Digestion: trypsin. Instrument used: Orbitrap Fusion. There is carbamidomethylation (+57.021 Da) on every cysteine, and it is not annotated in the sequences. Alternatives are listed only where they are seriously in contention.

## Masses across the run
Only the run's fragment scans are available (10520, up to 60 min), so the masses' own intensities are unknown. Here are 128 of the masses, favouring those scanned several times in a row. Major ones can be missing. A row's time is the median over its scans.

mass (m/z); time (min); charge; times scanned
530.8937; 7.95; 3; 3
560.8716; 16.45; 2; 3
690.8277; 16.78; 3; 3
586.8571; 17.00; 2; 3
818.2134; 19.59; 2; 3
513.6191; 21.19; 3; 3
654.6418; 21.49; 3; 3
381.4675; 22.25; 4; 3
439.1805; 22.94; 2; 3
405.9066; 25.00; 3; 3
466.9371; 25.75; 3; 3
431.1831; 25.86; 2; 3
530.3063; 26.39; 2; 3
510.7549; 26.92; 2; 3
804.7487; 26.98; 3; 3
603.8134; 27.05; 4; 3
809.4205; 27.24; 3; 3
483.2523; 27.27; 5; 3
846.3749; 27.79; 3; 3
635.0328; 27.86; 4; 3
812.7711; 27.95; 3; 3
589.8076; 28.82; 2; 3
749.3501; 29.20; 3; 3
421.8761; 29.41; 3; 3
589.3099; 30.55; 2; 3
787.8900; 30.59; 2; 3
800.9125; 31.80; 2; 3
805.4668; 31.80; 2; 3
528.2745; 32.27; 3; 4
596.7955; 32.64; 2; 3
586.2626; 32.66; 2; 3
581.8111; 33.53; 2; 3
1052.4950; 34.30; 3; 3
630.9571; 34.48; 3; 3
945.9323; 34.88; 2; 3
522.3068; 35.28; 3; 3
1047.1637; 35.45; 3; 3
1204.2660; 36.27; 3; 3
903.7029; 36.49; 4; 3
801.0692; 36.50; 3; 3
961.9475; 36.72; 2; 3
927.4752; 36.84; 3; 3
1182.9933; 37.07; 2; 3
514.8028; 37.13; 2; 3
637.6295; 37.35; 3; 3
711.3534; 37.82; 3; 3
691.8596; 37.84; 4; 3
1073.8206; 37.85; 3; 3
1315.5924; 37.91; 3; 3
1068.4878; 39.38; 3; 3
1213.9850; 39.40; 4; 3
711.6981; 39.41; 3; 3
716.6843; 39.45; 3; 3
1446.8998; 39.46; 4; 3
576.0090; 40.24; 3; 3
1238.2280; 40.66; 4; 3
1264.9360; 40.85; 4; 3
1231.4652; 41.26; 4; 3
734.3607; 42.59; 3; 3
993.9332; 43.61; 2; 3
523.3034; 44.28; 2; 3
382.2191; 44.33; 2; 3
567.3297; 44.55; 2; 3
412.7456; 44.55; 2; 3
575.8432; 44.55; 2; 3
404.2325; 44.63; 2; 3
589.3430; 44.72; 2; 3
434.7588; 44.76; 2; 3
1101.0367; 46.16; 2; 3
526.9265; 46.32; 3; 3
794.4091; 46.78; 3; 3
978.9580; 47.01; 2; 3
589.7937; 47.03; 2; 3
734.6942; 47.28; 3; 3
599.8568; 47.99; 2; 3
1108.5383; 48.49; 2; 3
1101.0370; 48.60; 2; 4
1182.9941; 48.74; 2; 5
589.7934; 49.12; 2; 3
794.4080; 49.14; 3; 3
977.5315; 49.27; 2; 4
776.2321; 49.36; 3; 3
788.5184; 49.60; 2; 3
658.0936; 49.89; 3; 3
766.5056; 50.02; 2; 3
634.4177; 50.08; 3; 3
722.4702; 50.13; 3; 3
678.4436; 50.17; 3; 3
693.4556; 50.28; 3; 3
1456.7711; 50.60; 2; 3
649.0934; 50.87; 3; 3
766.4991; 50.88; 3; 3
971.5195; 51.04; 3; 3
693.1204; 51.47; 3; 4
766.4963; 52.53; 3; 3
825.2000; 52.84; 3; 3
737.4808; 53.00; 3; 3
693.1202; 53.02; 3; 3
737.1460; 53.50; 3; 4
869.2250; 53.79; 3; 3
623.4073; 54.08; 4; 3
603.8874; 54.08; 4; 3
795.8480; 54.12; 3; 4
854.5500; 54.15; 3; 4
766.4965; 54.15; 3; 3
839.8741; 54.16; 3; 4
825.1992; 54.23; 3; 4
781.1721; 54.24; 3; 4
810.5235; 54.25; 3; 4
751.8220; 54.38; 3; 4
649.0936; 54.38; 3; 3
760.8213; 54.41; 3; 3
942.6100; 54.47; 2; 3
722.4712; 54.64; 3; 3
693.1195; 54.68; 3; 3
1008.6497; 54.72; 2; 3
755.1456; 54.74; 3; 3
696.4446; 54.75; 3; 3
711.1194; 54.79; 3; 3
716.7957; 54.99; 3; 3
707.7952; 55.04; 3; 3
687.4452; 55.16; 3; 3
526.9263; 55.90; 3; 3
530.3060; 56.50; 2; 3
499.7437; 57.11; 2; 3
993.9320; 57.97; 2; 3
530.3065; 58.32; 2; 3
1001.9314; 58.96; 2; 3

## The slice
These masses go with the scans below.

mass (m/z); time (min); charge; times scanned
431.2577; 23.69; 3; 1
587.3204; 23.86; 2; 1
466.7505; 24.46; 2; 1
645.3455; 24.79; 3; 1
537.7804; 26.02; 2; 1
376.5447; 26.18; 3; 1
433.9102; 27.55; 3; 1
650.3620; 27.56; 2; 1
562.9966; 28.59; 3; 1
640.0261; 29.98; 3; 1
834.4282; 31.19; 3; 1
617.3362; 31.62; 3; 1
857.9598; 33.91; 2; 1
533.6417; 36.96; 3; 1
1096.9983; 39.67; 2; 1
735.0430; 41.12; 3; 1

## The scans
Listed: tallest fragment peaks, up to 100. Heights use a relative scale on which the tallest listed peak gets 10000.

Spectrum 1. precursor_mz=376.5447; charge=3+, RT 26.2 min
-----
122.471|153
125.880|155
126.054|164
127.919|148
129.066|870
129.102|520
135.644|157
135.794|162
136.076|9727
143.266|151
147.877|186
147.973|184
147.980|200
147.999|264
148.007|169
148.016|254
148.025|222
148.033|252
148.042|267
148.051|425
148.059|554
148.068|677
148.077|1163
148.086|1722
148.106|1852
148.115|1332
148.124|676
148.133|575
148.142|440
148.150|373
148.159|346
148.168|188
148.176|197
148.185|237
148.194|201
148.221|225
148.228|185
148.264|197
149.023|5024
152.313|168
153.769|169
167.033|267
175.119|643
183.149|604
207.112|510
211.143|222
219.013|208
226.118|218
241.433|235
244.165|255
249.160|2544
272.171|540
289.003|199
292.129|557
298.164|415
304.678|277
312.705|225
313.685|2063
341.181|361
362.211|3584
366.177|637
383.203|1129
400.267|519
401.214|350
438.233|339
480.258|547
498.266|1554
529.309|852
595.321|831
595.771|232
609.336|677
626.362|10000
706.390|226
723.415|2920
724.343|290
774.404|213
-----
ID: GAYLPPERPK
ID confidence: 99%
Interpreted peaks: 129.066: b2; 129.102: y1-H2O; 136.076: Y immonium; 183.149: internal LP-CO; 211.143: internal LP; 244.165: y2; 292.129: b3; 304.678: y5-H2O^2; 313.685: y5^2; 362.211: y6^2; 383.203: internal PER; 400.267: y3; 480.258: internal PPER; 529.309: y4; 609.336: y5-NH3; 626.362: y5; 706.390: y6-NH3; 723.415: y6

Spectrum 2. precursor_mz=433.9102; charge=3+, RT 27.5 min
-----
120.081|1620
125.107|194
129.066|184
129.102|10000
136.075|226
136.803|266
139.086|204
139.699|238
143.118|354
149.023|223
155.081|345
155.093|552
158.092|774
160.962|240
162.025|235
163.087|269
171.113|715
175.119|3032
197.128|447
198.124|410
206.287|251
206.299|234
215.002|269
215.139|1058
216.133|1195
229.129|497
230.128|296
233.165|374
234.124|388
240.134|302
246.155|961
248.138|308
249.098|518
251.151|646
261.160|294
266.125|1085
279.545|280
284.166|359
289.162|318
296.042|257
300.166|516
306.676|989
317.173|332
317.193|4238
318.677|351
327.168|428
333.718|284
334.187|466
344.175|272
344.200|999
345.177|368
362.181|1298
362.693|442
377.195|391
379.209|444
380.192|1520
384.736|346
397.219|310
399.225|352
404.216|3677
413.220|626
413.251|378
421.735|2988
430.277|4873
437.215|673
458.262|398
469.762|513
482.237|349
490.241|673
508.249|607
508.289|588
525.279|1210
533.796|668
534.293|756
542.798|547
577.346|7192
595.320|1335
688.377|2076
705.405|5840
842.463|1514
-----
ID: SKELHQFLAAR
ID confidence: 99%
Interpreted peaks: 120.081: F immonium; 158.092: y1-NH3; 175.119: y1; 198.124: b2-H2O; 216.133: b2; 229.129: y2-NH3; 233.165: internal FL-CO; 246.155: y2; 251.151: internal LH; 261.160: internal FL; 266.125: internal HQ; 289.162: b5-H2O^2; 300.166: y3-NH3; 317.193: y3; 327.168: b3-H2O; 345.177: b3; 362.181: internal ELH-H2O; 379.209: internal LHQ; 380.192: internal ELH; 413.220: y7-NH3^2; 413.251: y4-NH3; 421.735: y7^2; 430.277: y4; 458.262: b4; 469.762: y8-NH3^2; 508.249: internal ELHQ; 508.289: internal KELH; 533.796: y9-H2O^2; 534.293: y9-H2O^2 iso1; 542.798: y9^2; 577.346: y5; 595.320: b5; 688.377: y6-NH3; 705.405: y6; 842.463: y7

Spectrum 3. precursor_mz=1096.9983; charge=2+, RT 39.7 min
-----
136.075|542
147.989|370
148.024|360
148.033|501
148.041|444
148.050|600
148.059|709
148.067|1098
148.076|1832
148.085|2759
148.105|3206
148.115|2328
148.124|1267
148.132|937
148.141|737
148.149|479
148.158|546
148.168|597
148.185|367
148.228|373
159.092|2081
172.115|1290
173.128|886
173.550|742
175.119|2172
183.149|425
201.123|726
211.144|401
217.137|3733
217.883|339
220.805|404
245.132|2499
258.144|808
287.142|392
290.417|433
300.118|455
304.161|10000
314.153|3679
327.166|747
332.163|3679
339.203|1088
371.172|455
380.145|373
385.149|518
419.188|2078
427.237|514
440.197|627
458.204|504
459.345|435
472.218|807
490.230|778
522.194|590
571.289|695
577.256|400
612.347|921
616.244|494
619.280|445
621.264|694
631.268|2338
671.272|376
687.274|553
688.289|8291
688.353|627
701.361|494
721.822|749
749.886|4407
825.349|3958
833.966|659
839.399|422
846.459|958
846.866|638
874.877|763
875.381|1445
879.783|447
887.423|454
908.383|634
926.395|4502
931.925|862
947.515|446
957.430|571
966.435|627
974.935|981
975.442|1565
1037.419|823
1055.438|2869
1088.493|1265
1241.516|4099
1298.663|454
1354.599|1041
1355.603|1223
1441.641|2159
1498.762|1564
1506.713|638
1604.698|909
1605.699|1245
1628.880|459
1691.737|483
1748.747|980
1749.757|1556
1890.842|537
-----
ID: MLSLGSYSLWETHGPDDER
ID confidence: 99%
Interpreted peaks: 136.075: Y immonium; 159.092: W immonium; 173.128: internal LS-CO; 175.119: y1; 201.123: internal LS; 217.137: a2; 245.132: b2; 258.144: internal SLG; 304.161: y2; 314.153: b3-H2O; 332.163: b3; 419.188: y3; 427.237: b4-H2O; 571.289: b6-H2O; 621.264: y10^2; 631.268: y5; 688.289: y6; 825.349: y7; 839.399: b8; 874.877: y15^2; 875.381: y15^2 iso1; 908.383: y8-H2O; 926.395: y8; 974.935: y17^2; 975.442: y17^2 iso1; 1037.419: y9-H2O; 1055.438: y9; 1088.493: p-NH3^2; 1241.516: y10; 1354.599: y11; 1355.603: y11 iso1; 1441.641: y12; 1604.698: y13; 1605.699: y13 iso1; 1691.737: y14; 1748.747: y15; 1749.757: y15 iso1

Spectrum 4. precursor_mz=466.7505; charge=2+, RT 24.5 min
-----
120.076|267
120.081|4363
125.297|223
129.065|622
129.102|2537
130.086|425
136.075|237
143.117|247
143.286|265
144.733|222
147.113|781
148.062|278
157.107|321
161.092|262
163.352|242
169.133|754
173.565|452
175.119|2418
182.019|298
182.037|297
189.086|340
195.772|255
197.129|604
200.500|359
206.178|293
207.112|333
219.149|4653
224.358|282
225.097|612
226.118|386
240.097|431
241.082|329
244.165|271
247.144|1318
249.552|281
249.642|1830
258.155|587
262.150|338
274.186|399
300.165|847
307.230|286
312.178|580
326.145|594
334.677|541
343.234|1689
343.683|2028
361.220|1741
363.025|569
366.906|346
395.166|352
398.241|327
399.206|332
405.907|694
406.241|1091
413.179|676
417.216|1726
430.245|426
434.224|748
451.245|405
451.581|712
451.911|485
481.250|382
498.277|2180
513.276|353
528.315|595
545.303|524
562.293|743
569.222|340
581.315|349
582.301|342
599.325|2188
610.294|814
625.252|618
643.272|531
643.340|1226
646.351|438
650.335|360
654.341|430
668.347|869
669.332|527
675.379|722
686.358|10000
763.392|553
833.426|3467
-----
ID: VFSTHSVR
ID confidence: 99%
Interpreted peaks: 120.081: F immonium; 157.107: y1-H2O; 161.092: internal ST-CO; 175.119: y1; 189.086: internal ST; 219.149: a2; 225.097: internal HS; 247.144: b2; 249.642: y4^2; 274.186: y2; 300.165: y5^2; 326.145: internal STH; 334.677: y6-H2O^2; 343.683: y6^2; 361.220: y3; 413.179: internal STHS; 417.216: y7^2; 481.250: y4-NH3; 498.277: y4; 581.315: y5-H2O; 582.301: y5-NH3; 599.325: y5; 668.347: y6-H2O; 669.332: y6-NH3; 686.358: y6; 833.426: y7

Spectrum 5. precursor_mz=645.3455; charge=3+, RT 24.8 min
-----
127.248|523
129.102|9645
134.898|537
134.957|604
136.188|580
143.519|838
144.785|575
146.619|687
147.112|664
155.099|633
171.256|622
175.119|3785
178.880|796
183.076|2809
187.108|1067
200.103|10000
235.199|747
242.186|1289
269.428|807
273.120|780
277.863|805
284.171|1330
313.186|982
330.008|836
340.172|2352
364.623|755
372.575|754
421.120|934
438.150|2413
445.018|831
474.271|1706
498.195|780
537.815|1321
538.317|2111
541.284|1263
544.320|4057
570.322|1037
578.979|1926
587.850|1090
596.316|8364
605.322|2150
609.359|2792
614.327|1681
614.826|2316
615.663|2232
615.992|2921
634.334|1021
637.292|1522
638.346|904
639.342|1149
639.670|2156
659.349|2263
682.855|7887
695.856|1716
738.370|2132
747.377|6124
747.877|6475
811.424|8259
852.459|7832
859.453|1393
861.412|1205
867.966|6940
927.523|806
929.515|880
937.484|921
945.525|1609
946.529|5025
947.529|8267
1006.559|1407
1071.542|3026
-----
ID: AQLKEHRPISDDVAAQR
ID confidence: 99%
Interpreted peaks: 175.119: y1; 183.076: b2-NH3; 200.103: b2; 242.186: internal LK; 313.186: b3; 541.284: y14^3; 544.320: y5; 570.322: b5; 578.979: y15^3; 605.322: y11-H2O^2; 614.327: y11^2; 614.826: y11^2 iso1; 638.346: b11^2; 639.342: p-H2O^3; 639.670: p-NH3^3; 659.349: y6; 682.855: y12^2; 695.856: b12^2; 738.370: y13-H2O^2; 747.377: y13^2; 747.877: y13^2 iso1; 811.424: y14^2; 859.453: y15-NH3^2; 861.412: y8; 867.966: y15^2; 1071.542: y10

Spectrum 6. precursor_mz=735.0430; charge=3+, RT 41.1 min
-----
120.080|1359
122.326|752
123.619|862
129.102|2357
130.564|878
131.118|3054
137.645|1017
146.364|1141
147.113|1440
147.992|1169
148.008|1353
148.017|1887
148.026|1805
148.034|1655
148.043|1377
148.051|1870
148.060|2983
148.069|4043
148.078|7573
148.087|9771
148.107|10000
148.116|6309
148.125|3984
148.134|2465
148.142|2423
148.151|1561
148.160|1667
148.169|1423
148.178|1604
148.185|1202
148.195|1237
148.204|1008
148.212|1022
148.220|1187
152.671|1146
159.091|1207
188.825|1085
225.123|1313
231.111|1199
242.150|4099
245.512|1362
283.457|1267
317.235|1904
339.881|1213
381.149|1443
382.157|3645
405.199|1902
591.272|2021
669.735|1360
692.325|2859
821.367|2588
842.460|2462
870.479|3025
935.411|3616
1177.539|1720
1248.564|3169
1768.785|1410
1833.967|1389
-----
ID: LQETEKIIAELNETWEEK
ID confidence: 99%
Interpreted peaks: 129.102: y1-H2O; 147.113: y1; 159.091: W immonium; 225.123: b2-NH3; 242.150: b2; 405.199: y3; 591.272: y4; 692.325: y5; 821.367: y6; 842.460: b7; 935.411: y7; 1177.539: y9; 1248.564: y10

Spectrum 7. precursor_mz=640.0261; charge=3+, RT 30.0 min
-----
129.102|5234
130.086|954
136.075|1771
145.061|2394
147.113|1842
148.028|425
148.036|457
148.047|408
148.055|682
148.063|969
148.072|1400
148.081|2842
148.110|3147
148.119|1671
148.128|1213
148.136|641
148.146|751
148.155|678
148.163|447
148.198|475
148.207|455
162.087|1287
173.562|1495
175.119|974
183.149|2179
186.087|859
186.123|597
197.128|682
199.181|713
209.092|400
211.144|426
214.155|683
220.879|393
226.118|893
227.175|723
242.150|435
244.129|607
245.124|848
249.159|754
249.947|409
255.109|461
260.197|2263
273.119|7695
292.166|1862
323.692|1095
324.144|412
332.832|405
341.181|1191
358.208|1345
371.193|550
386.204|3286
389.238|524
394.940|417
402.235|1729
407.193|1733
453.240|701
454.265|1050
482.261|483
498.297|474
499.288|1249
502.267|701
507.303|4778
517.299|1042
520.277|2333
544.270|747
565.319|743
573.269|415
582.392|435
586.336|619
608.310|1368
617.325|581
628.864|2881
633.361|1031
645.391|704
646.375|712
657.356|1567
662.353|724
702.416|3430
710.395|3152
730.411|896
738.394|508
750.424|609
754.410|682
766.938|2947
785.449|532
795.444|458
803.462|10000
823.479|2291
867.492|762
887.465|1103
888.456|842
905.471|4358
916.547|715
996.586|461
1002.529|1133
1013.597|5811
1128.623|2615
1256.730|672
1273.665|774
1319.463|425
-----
ID: SGQILYKDPITGKQELK
ID confidence: 99%
Interpreted peaks: 129.102: y1-H2O; 130.086: y1-NH3; 136.075: Y immonium; 145.061: b2; 147.113: y1; 183.149: internal PI-CO; 186.087: internal GQ; 186.123: internal GK; 199.181: internal IL-CO; 211.144: internal PI; 214.155: internal QI-CO; 227.175: internal IL; 242.150: internal QI; 244.129: internal KD; 245.124: a3; 255.109: b3-H2O; 260.197: y2; 273.119: b3; 292.166: internal YK; 341.181: internal KDP; 358.208: a4; 371.193: internal QEL; 386.204: b4; 389.238: y3; 402.235: y7^2; 407.193: internal YKD; 453.240: b8^2; 454.265: internal KDPI; 482.261: b5-NH3; 498.297: y9-H2O^2; 499.288: b5; 507.303: y9^2; 517.299: y4; 520.277: internal LYKD; 628.864: y11^2; 645.391: y5; 662.353: b6; 702.416: y6; 710.395: y12^2; 766.938: y13^2; 785.449: y7-H2O; 803.462: y7; 823.479: y14^2; 887.465: b8-H2O; 905.471: b8; 916.547: y8; 1002.529: b9; 1013.597: y9; 1128.623: y10; 1256.730: y11

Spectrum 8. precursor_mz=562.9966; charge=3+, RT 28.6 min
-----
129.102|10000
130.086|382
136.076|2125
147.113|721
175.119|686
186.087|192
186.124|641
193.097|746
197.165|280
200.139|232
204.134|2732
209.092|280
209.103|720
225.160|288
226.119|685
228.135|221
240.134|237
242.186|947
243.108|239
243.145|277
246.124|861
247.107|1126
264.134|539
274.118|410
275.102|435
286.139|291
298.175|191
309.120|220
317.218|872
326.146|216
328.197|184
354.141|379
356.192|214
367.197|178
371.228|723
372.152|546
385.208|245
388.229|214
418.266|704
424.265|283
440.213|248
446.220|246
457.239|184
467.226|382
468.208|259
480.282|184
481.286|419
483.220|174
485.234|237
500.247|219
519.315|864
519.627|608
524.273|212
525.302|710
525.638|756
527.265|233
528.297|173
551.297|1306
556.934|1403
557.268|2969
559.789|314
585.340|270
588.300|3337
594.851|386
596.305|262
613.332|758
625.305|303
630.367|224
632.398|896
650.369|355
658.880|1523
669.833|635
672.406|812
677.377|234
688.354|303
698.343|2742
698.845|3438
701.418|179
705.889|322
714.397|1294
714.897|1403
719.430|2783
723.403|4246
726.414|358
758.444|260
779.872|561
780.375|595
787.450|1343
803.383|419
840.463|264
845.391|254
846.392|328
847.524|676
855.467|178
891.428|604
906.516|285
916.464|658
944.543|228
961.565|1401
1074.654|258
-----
ID: LKEGANINKSLTTLGK
ID confidence: 99%
Interpreted peaks: 129.102: y1-H2O; 130.086: y1-NH3; 147.113: y1; 186.124: y2-H2O; 204.134: y2; 225.160: b2-NH3; 242.186: b2; 243.108: internal GAN; 317.218: y3; 356.192: internal GANI; 371.228: b3; 372.152: internal EGAN; 418.266: y4; 424.265: y8^2; 481.286: y9^2; 519.315: y5; 525.302: y15^3; 525.638: y15^3 iso1; 528.297: b10^2; 594.851: y11^2; 596.305: b6-NH3; 613.332: b6; 630.367: y12^2; 632.398: y6; 650.369: y13-NH3^2; 658.880: y13^2; 677.377: b13-NH3^2; 701.418: y7-H2O; 714.397: y14-H2O^2; 714.897: y14-H2O^2 iso1; 719.430: y7; 723.403: y14^2; 726.414: b7; 787.450: y15^2; 840.463: b8; 847.524: y8; 944.543: y9-NH3; 961.565: y9; 1074.654: y10

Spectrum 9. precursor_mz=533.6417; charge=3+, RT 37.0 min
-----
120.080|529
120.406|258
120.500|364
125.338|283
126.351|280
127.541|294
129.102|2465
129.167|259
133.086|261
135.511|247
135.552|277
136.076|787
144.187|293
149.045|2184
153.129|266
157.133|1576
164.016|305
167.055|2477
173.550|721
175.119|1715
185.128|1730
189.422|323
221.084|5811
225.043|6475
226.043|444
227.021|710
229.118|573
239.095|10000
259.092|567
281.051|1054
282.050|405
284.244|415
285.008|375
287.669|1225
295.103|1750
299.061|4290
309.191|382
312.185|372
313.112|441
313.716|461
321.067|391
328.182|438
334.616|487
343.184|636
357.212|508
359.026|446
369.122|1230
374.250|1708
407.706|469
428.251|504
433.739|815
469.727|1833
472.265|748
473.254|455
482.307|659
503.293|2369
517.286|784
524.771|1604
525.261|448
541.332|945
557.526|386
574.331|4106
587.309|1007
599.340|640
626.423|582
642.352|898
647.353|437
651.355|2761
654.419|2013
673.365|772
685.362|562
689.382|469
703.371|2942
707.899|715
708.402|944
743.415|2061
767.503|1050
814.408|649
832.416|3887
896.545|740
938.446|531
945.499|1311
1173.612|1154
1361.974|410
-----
ID: IAIKDLLEEAEAKR
ID confidence: 99%
Interpreted peaks: 157.133: a2; 175.119: y1; 185.128: b2; 287.669: y5^2; 343.184: y6-H2O^2; 357.212: internal IKD; 374.250: y3; 407.706: y7-H2O^2; 428.251: internal AIKD; 472.265: y12^3; 473.254: y8^2; 503.293: y4; 541.332: b5; 574.331: y5; 587.309: y10^2; 626.423: a6; 642.352: y11-H2O^2; 651.355: y11^2; 654.419: b6; 685.362: y6-H2O; 703.371: y6; 707.899: y12^2; 708.402: y12^2 iso1; 743.415: y13^2; 767.503: b7; 814.408: y7-H2O; 832.416: y7; 896.545: b8; 945.499: y8; 1173.612: y10

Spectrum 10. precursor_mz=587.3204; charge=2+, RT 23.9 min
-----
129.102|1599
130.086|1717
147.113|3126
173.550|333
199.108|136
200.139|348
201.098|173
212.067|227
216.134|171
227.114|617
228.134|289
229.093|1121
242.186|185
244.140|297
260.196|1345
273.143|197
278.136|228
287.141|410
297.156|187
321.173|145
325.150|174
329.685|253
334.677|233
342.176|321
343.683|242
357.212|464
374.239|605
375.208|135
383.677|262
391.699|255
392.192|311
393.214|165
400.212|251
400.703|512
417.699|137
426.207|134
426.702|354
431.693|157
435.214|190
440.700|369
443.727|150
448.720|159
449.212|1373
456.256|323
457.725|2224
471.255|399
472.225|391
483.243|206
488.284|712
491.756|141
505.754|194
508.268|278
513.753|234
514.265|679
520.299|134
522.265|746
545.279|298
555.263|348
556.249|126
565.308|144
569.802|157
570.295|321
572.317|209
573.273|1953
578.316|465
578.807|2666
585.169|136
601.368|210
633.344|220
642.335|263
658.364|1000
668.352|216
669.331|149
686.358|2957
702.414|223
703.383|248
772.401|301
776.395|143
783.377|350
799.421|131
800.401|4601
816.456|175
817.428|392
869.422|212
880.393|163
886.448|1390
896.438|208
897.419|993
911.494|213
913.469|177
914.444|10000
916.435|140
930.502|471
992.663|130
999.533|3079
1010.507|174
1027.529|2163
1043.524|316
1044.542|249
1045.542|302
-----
ID: SRNNTLNNIK
ID confidence: 99%
Interpreted peaks: 129.102: y1-H2O; 130.086: y1-NH3; 147.113: y1; 200.139: internal LN-CO; 201.098: internal NN-CO; 227.114: b2-NH3; 228.134: internal LN; 229.093: internal NN; 242.186: y2-H2O; 244.140: b2; 260.196: y2; 278.136: b5-H2O^2; 287.141: b5^2; 334.677: b6-H2O^2; 342.176: internal LNN; 343.683: b6^2; 357.212: y3-NH3; 374.239: y3; 391.699: b7-H2O^2; 392.192: b7-NH3^2; 400.703: b7^2; 448.720: b8-H2O^2; 449.212: b8-NH3^2; 457.725: b8^2; 471.255: y4-NH3; 472.225: b4; 488.284: y4; 505.754: b9-NH3^2; 514.265: b9^2; 545.279: a5; 555.263: b5-H2O; 556.249: b5-NH3; 573.273: b5; 578.316: p-H2O^2; 578.807: p-NH3^2; 601.368: y5; 658.364: a6; 668.352: b6-H2O; 669.331: b6-NH3; 686.358: b6; 702.414: y6; 772.401: a7; 783.377: b7-NH3; 800.401: b7; 816.456: y7; 886.448: a8; 896.438: b8-H2O; 897.419: b8-NH3; 913.469: y8-NH3; 914.444: b8; 930.502: y8; 999.533: a9; 1010.507: b9-NH3; 1027.529: b9

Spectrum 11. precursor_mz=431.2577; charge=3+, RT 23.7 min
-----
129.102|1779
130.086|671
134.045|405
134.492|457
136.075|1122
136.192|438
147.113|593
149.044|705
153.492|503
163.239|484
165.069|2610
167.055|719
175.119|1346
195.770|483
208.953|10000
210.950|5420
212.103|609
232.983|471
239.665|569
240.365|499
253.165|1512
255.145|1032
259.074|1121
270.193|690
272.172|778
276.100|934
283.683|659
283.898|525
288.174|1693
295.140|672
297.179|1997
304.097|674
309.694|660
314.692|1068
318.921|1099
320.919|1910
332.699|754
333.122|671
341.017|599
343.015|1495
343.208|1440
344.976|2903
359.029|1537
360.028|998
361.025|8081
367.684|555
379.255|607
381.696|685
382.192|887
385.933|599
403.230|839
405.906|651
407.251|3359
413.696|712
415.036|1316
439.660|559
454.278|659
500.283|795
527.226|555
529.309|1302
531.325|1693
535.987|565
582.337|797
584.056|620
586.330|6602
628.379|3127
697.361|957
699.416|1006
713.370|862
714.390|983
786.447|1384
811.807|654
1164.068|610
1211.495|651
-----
ID: LRHVSAPLRDK
ID confidence: 99%
Interpreted peaks: 129.102: y1-H2O; 130.086: y1-NH3; 147.113: y1; 253.165: b2-NH3; 270.193: b2; 288.174: b5-H2O^2; 297.179: b5^2; 314.692: y5^2; 332.699: b6^2; 379.255: a3; 407.251: b3; 531.325: y4; 628.379: y5; 699.416: y6; 786.447: y7

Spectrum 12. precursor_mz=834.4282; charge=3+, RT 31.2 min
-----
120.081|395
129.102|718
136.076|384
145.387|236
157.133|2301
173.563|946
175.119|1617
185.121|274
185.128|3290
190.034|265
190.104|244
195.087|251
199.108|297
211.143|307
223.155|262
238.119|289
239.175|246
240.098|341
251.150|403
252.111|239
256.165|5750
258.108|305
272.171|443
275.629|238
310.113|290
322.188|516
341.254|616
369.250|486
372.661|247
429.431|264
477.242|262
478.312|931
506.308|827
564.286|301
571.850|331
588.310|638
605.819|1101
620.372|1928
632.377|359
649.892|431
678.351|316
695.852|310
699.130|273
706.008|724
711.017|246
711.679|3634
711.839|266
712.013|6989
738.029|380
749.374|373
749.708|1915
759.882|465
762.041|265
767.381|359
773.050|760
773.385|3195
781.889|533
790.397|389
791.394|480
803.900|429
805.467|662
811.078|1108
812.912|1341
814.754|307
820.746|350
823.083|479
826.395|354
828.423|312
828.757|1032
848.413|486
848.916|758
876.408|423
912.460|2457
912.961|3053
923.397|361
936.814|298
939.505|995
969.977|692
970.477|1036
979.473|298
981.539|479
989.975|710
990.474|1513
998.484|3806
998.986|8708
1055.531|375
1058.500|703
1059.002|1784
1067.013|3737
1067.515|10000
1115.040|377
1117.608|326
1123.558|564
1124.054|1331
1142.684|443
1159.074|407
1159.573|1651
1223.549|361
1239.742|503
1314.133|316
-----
ID: ALAIHGDKNQQDRDYVLNQFR
ID confidence: 99%
Interpreted peaks: 120.081: F immonium; 136.076: Y immonium; 157.133: a2; 175.119: y1; 185.128: b2; 256.165: b3; 310.113: internal HGD; 322.188: y2; 341.254: a4; 369.250: b4; 478.312: a5; 506.308: b5; 564.286: y4; 605.819: y9^2; 678.351: b7; 749.374: y18^3; 773.050: y19^3; 781.889: b14^2; 791.394: y12^2; 828.423: p-H2O^3; 828.757: p-NH3^3; 848.413: y13^2; 848.916: y13^2 iso1; 912.460: y14^2; 912.961: b16^2; 939.505: y7; 969.977: y15^2; 970.477: y15^2 iso1; 989.975: y16-NH3^2; 990.474: y16-NH3^2 iso1; 998.484: y16^2; 998.986: y16^2 iso1; 1058.500: y17-NH3^2; 1067.013: y17^2; 1115.040: y18-NH3^2; 1123.558: y18^2; 1124.054: y18^2 iso1; 1159.074: y19^2

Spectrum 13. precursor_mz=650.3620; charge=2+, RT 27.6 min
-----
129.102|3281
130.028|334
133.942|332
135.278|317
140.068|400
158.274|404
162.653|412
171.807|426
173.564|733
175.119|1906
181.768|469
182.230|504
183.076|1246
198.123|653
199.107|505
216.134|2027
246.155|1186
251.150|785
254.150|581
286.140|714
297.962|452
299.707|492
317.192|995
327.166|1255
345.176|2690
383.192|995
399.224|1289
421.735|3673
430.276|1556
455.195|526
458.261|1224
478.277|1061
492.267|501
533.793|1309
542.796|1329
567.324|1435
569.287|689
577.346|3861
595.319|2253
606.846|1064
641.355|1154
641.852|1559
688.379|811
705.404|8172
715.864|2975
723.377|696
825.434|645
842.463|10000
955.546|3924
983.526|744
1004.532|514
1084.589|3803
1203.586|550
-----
The same neutral mass as scan 2, in a different charge state and at about the same time. Recurring here: that scan's y2, y3, y4, y5, y6, y7, y7^2 and y9^2.
ID: SKELHQFLAAR
ID confidence: 99%
Interpreted peaks: 175.119: y1; 198.123: b2-H2O; 199.107: b2-NH3; 216.134: b2; 246.155: y2; 251.150: internal LH; 317.192: y3; 327.166: b3-H2O; 345.176: b3; 421.735: y7^2; 430.276: y4; 458.261: b4; 478.277: y8^2; 492.267: b8^2; 533.793: y9-H2O^2; 542.796: y9^2; 567.324: a5; 577.346: y5; 595.319: b5; 606.846: y10^2; 641.355: p-H2O^2; 641.852: p-NH3^2; 688.379: y6-NH3; 705.404: y6; 723.377: b6; 825.434: y7-NH3; 842.463: y7; 955.546: y8; 983.526: b8; 1084.589: y9

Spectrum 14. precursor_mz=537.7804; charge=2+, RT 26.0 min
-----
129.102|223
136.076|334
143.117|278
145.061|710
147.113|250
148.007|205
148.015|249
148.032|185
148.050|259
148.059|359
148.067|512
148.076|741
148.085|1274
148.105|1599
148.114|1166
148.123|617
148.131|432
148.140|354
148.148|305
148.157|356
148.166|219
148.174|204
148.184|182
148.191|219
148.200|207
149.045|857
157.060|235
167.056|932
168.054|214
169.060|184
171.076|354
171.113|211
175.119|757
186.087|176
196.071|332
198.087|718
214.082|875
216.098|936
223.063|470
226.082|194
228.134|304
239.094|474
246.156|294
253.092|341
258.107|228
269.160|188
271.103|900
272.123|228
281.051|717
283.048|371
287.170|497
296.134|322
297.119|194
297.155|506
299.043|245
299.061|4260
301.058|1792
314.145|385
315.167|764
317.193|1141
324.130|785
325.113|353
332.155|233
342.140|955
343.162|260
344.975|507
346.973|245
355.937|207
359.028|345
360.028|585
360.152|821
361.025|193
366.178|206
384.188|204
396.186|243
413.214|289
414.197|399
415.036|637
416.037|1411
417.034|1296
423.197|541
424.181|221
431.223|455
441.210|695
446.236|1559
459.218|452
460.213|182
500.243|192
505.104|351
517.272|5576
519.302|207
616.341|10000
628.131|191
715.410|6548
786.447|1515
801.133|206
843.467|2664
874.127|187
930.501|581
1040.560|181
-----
ID: GSSGAVVAEAAR
ID confidence: 99%
Interpreted peaks: 143.117: internal AV-CO; 145.061: b2; 171.113: internal AV; 175.119: y1; 198.087: internal SGA-H2O; 214.082: b3-H2O; 216.098: internal SGA; 228.134: internal GAV; 246.156: y2; 271.103: b4-H2O; 272.123: internal AEA; 315.167: internal SGAV; 317.193: y3; 332.155: a5; 342.140: b5-H2O; 343.162: internal AEAA; 360.152: b5; 431.223: a6; 441.210: b6-H2O; 446.236: y4; 459.218: b6; 500.243: y5-NH3; 517.272: y5; 616.341: y6; 715.410: y7; 786.447: y8; 843.467: y9; 930.501: y10

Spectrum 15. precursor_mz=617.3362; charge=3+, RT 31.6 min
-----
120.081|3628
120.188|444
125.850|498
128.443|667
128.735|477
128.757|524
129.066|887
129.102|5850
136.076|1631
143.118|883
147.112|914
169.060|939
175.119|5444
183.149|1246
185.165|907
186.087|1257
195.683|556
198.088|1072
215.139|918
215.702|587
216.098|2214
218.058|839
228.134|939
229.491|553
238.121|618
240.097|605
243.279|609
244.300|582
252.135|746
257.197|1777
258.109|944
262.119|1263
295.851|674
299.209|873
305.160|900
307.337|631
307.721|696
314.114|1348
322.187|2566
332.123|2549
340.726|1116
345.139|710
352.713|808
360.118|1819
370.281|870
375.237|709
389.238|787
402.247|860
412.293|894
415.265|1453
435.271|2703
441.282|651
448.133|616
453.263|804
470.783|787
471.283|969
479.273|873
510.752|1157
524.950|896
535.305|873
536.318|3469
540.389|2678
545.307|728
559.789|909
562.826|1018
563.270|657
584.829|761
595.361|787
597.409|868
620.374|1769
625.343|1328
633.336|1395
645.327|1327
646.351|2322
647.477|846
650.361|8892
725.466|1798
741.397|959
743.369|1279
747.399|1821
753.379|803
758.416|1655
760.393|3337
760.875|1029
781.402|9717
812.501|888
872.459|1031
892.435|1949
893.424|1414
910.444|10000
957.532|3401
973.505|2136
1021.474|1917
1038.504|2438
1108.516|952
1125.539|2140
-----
ID: KKLGIGQSQEMNTLFR
ID confidence: 99%
Interpreted peaks: 120.081: F immonium; 129.102: b2^2; 175.119: y1; 186.087: internal GQ; 198.088: internal QS-H2O; 215.139: internal TL; 216.098: internal QS; 228.134: internal GIG; 240.097: internal QE-H2O; 257.197: b2; 258.109: internal QE; 299.209: b6^2; 305.160: y2-NH3; 322.187: y2; 345.139: internal SQE; 370.281: b3; 412.293: internal KLGI; 435.271: y3; 470.783: b9^2; 510.752: y8-H2O^2; 535.305: b10^2; 536.318: y4; 540.389: b5; 563.270: y9^2; 597.409: b6; 633.336: y5-NH3; 650.361: y5; 725.466: b7; 781.402: y6; 812.501: b8; 892.435: y7-H2O; 893.424: y7-NH3; 910.444: y7; 1021.474: y8-NH3; 1038.504: y8; 1108.516: y9-NH3; 1125.539: y9

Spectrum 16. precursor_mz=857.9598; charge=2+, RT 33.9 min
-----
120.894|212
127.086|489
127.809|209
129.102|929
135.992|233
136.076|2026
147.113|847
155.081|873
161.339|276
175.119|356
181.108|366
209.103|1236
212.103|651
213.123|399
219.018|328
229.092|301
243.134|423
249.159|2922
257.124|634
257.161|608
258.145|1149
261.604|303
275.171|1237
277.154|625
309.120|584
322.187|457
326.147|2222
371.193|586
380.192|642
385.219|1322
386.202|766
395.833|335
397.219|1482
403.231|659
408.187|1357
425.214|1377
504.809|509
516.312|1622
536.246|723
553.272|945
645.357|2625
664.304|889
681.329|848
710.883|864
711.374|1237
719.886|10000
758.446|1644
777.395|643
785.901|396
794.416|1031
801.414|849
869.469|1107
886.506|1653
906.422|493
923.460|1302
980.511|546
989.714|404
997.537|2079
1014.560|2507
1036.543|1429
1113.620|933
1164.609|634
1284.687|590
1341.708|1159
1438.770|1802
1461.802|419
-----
ID: LYPGGNVQQIELQQK
ID confidence: 99%
Interpreted peaks: 127.086: internal PG-CO; 129.102: y1-H2O; 136.076: Y immonium; 147.113: y1; 155.081: internal PG; 212.103: internal PGG; 229.092: internal GGN; 243.134: internal IE; 249.159: a2; 257.124: internal QQ; 257.161: y2-H2O; 258.145: y2-NH3; 275.171: y2; 277.154: b2; 326.147: internal PGGN; 371.193: internal QIE; 385.219: y3-H2O; 386.202: y3-NH3; 403.231: y3; 425.214: internal PGGNV; 516.312: y4; 553.272: internal PGGNVQ; 645.357: y5; 710.883: y13-H2O^2; 711.374: y13-NH3^2; 719.886: y13^2; 758.446: y6; 801.414: y14^2; 869.469: y7-NH3; 886.506: y7; 997.537: y8-NH3; 1014.560: y8; 1113.620: y9; 1284.687: y11; 1341.708: y12; 1438.770: y13

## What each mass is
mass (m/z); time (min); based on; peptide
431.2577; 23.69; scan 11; LRHVSAPLRDK
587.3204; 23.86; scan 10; SRNNTLNNIK
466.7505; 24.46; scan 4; VFSTHSVR
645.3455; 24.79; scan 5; AQLKEHRPISDDVAAQR
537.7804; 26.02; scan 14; GSSGAVVAEAAR
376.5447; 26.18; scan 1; GAYLPPERPK
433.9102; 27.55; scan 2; SKELHQFLAAR
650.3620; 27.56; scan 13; SKELHQFLAAR
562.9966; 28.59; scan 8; LKEGANINKSLTTLGK
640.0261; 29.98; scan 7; SGQILYKDPITGKQELK
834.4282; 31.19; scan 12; ALAIHGDKNQQDRDYVLNQFR
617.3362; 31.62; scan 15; KKLGIGQSQEMNTLFR
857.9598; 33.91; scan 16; LYPGGNVQQIELQQK
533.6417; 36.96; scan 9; IAIKDLLEEAEAKR
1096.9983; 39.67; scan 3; MLSLGSYSLWETHGPDDER
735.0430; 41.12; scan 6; LQETEKIIAELNETWEEK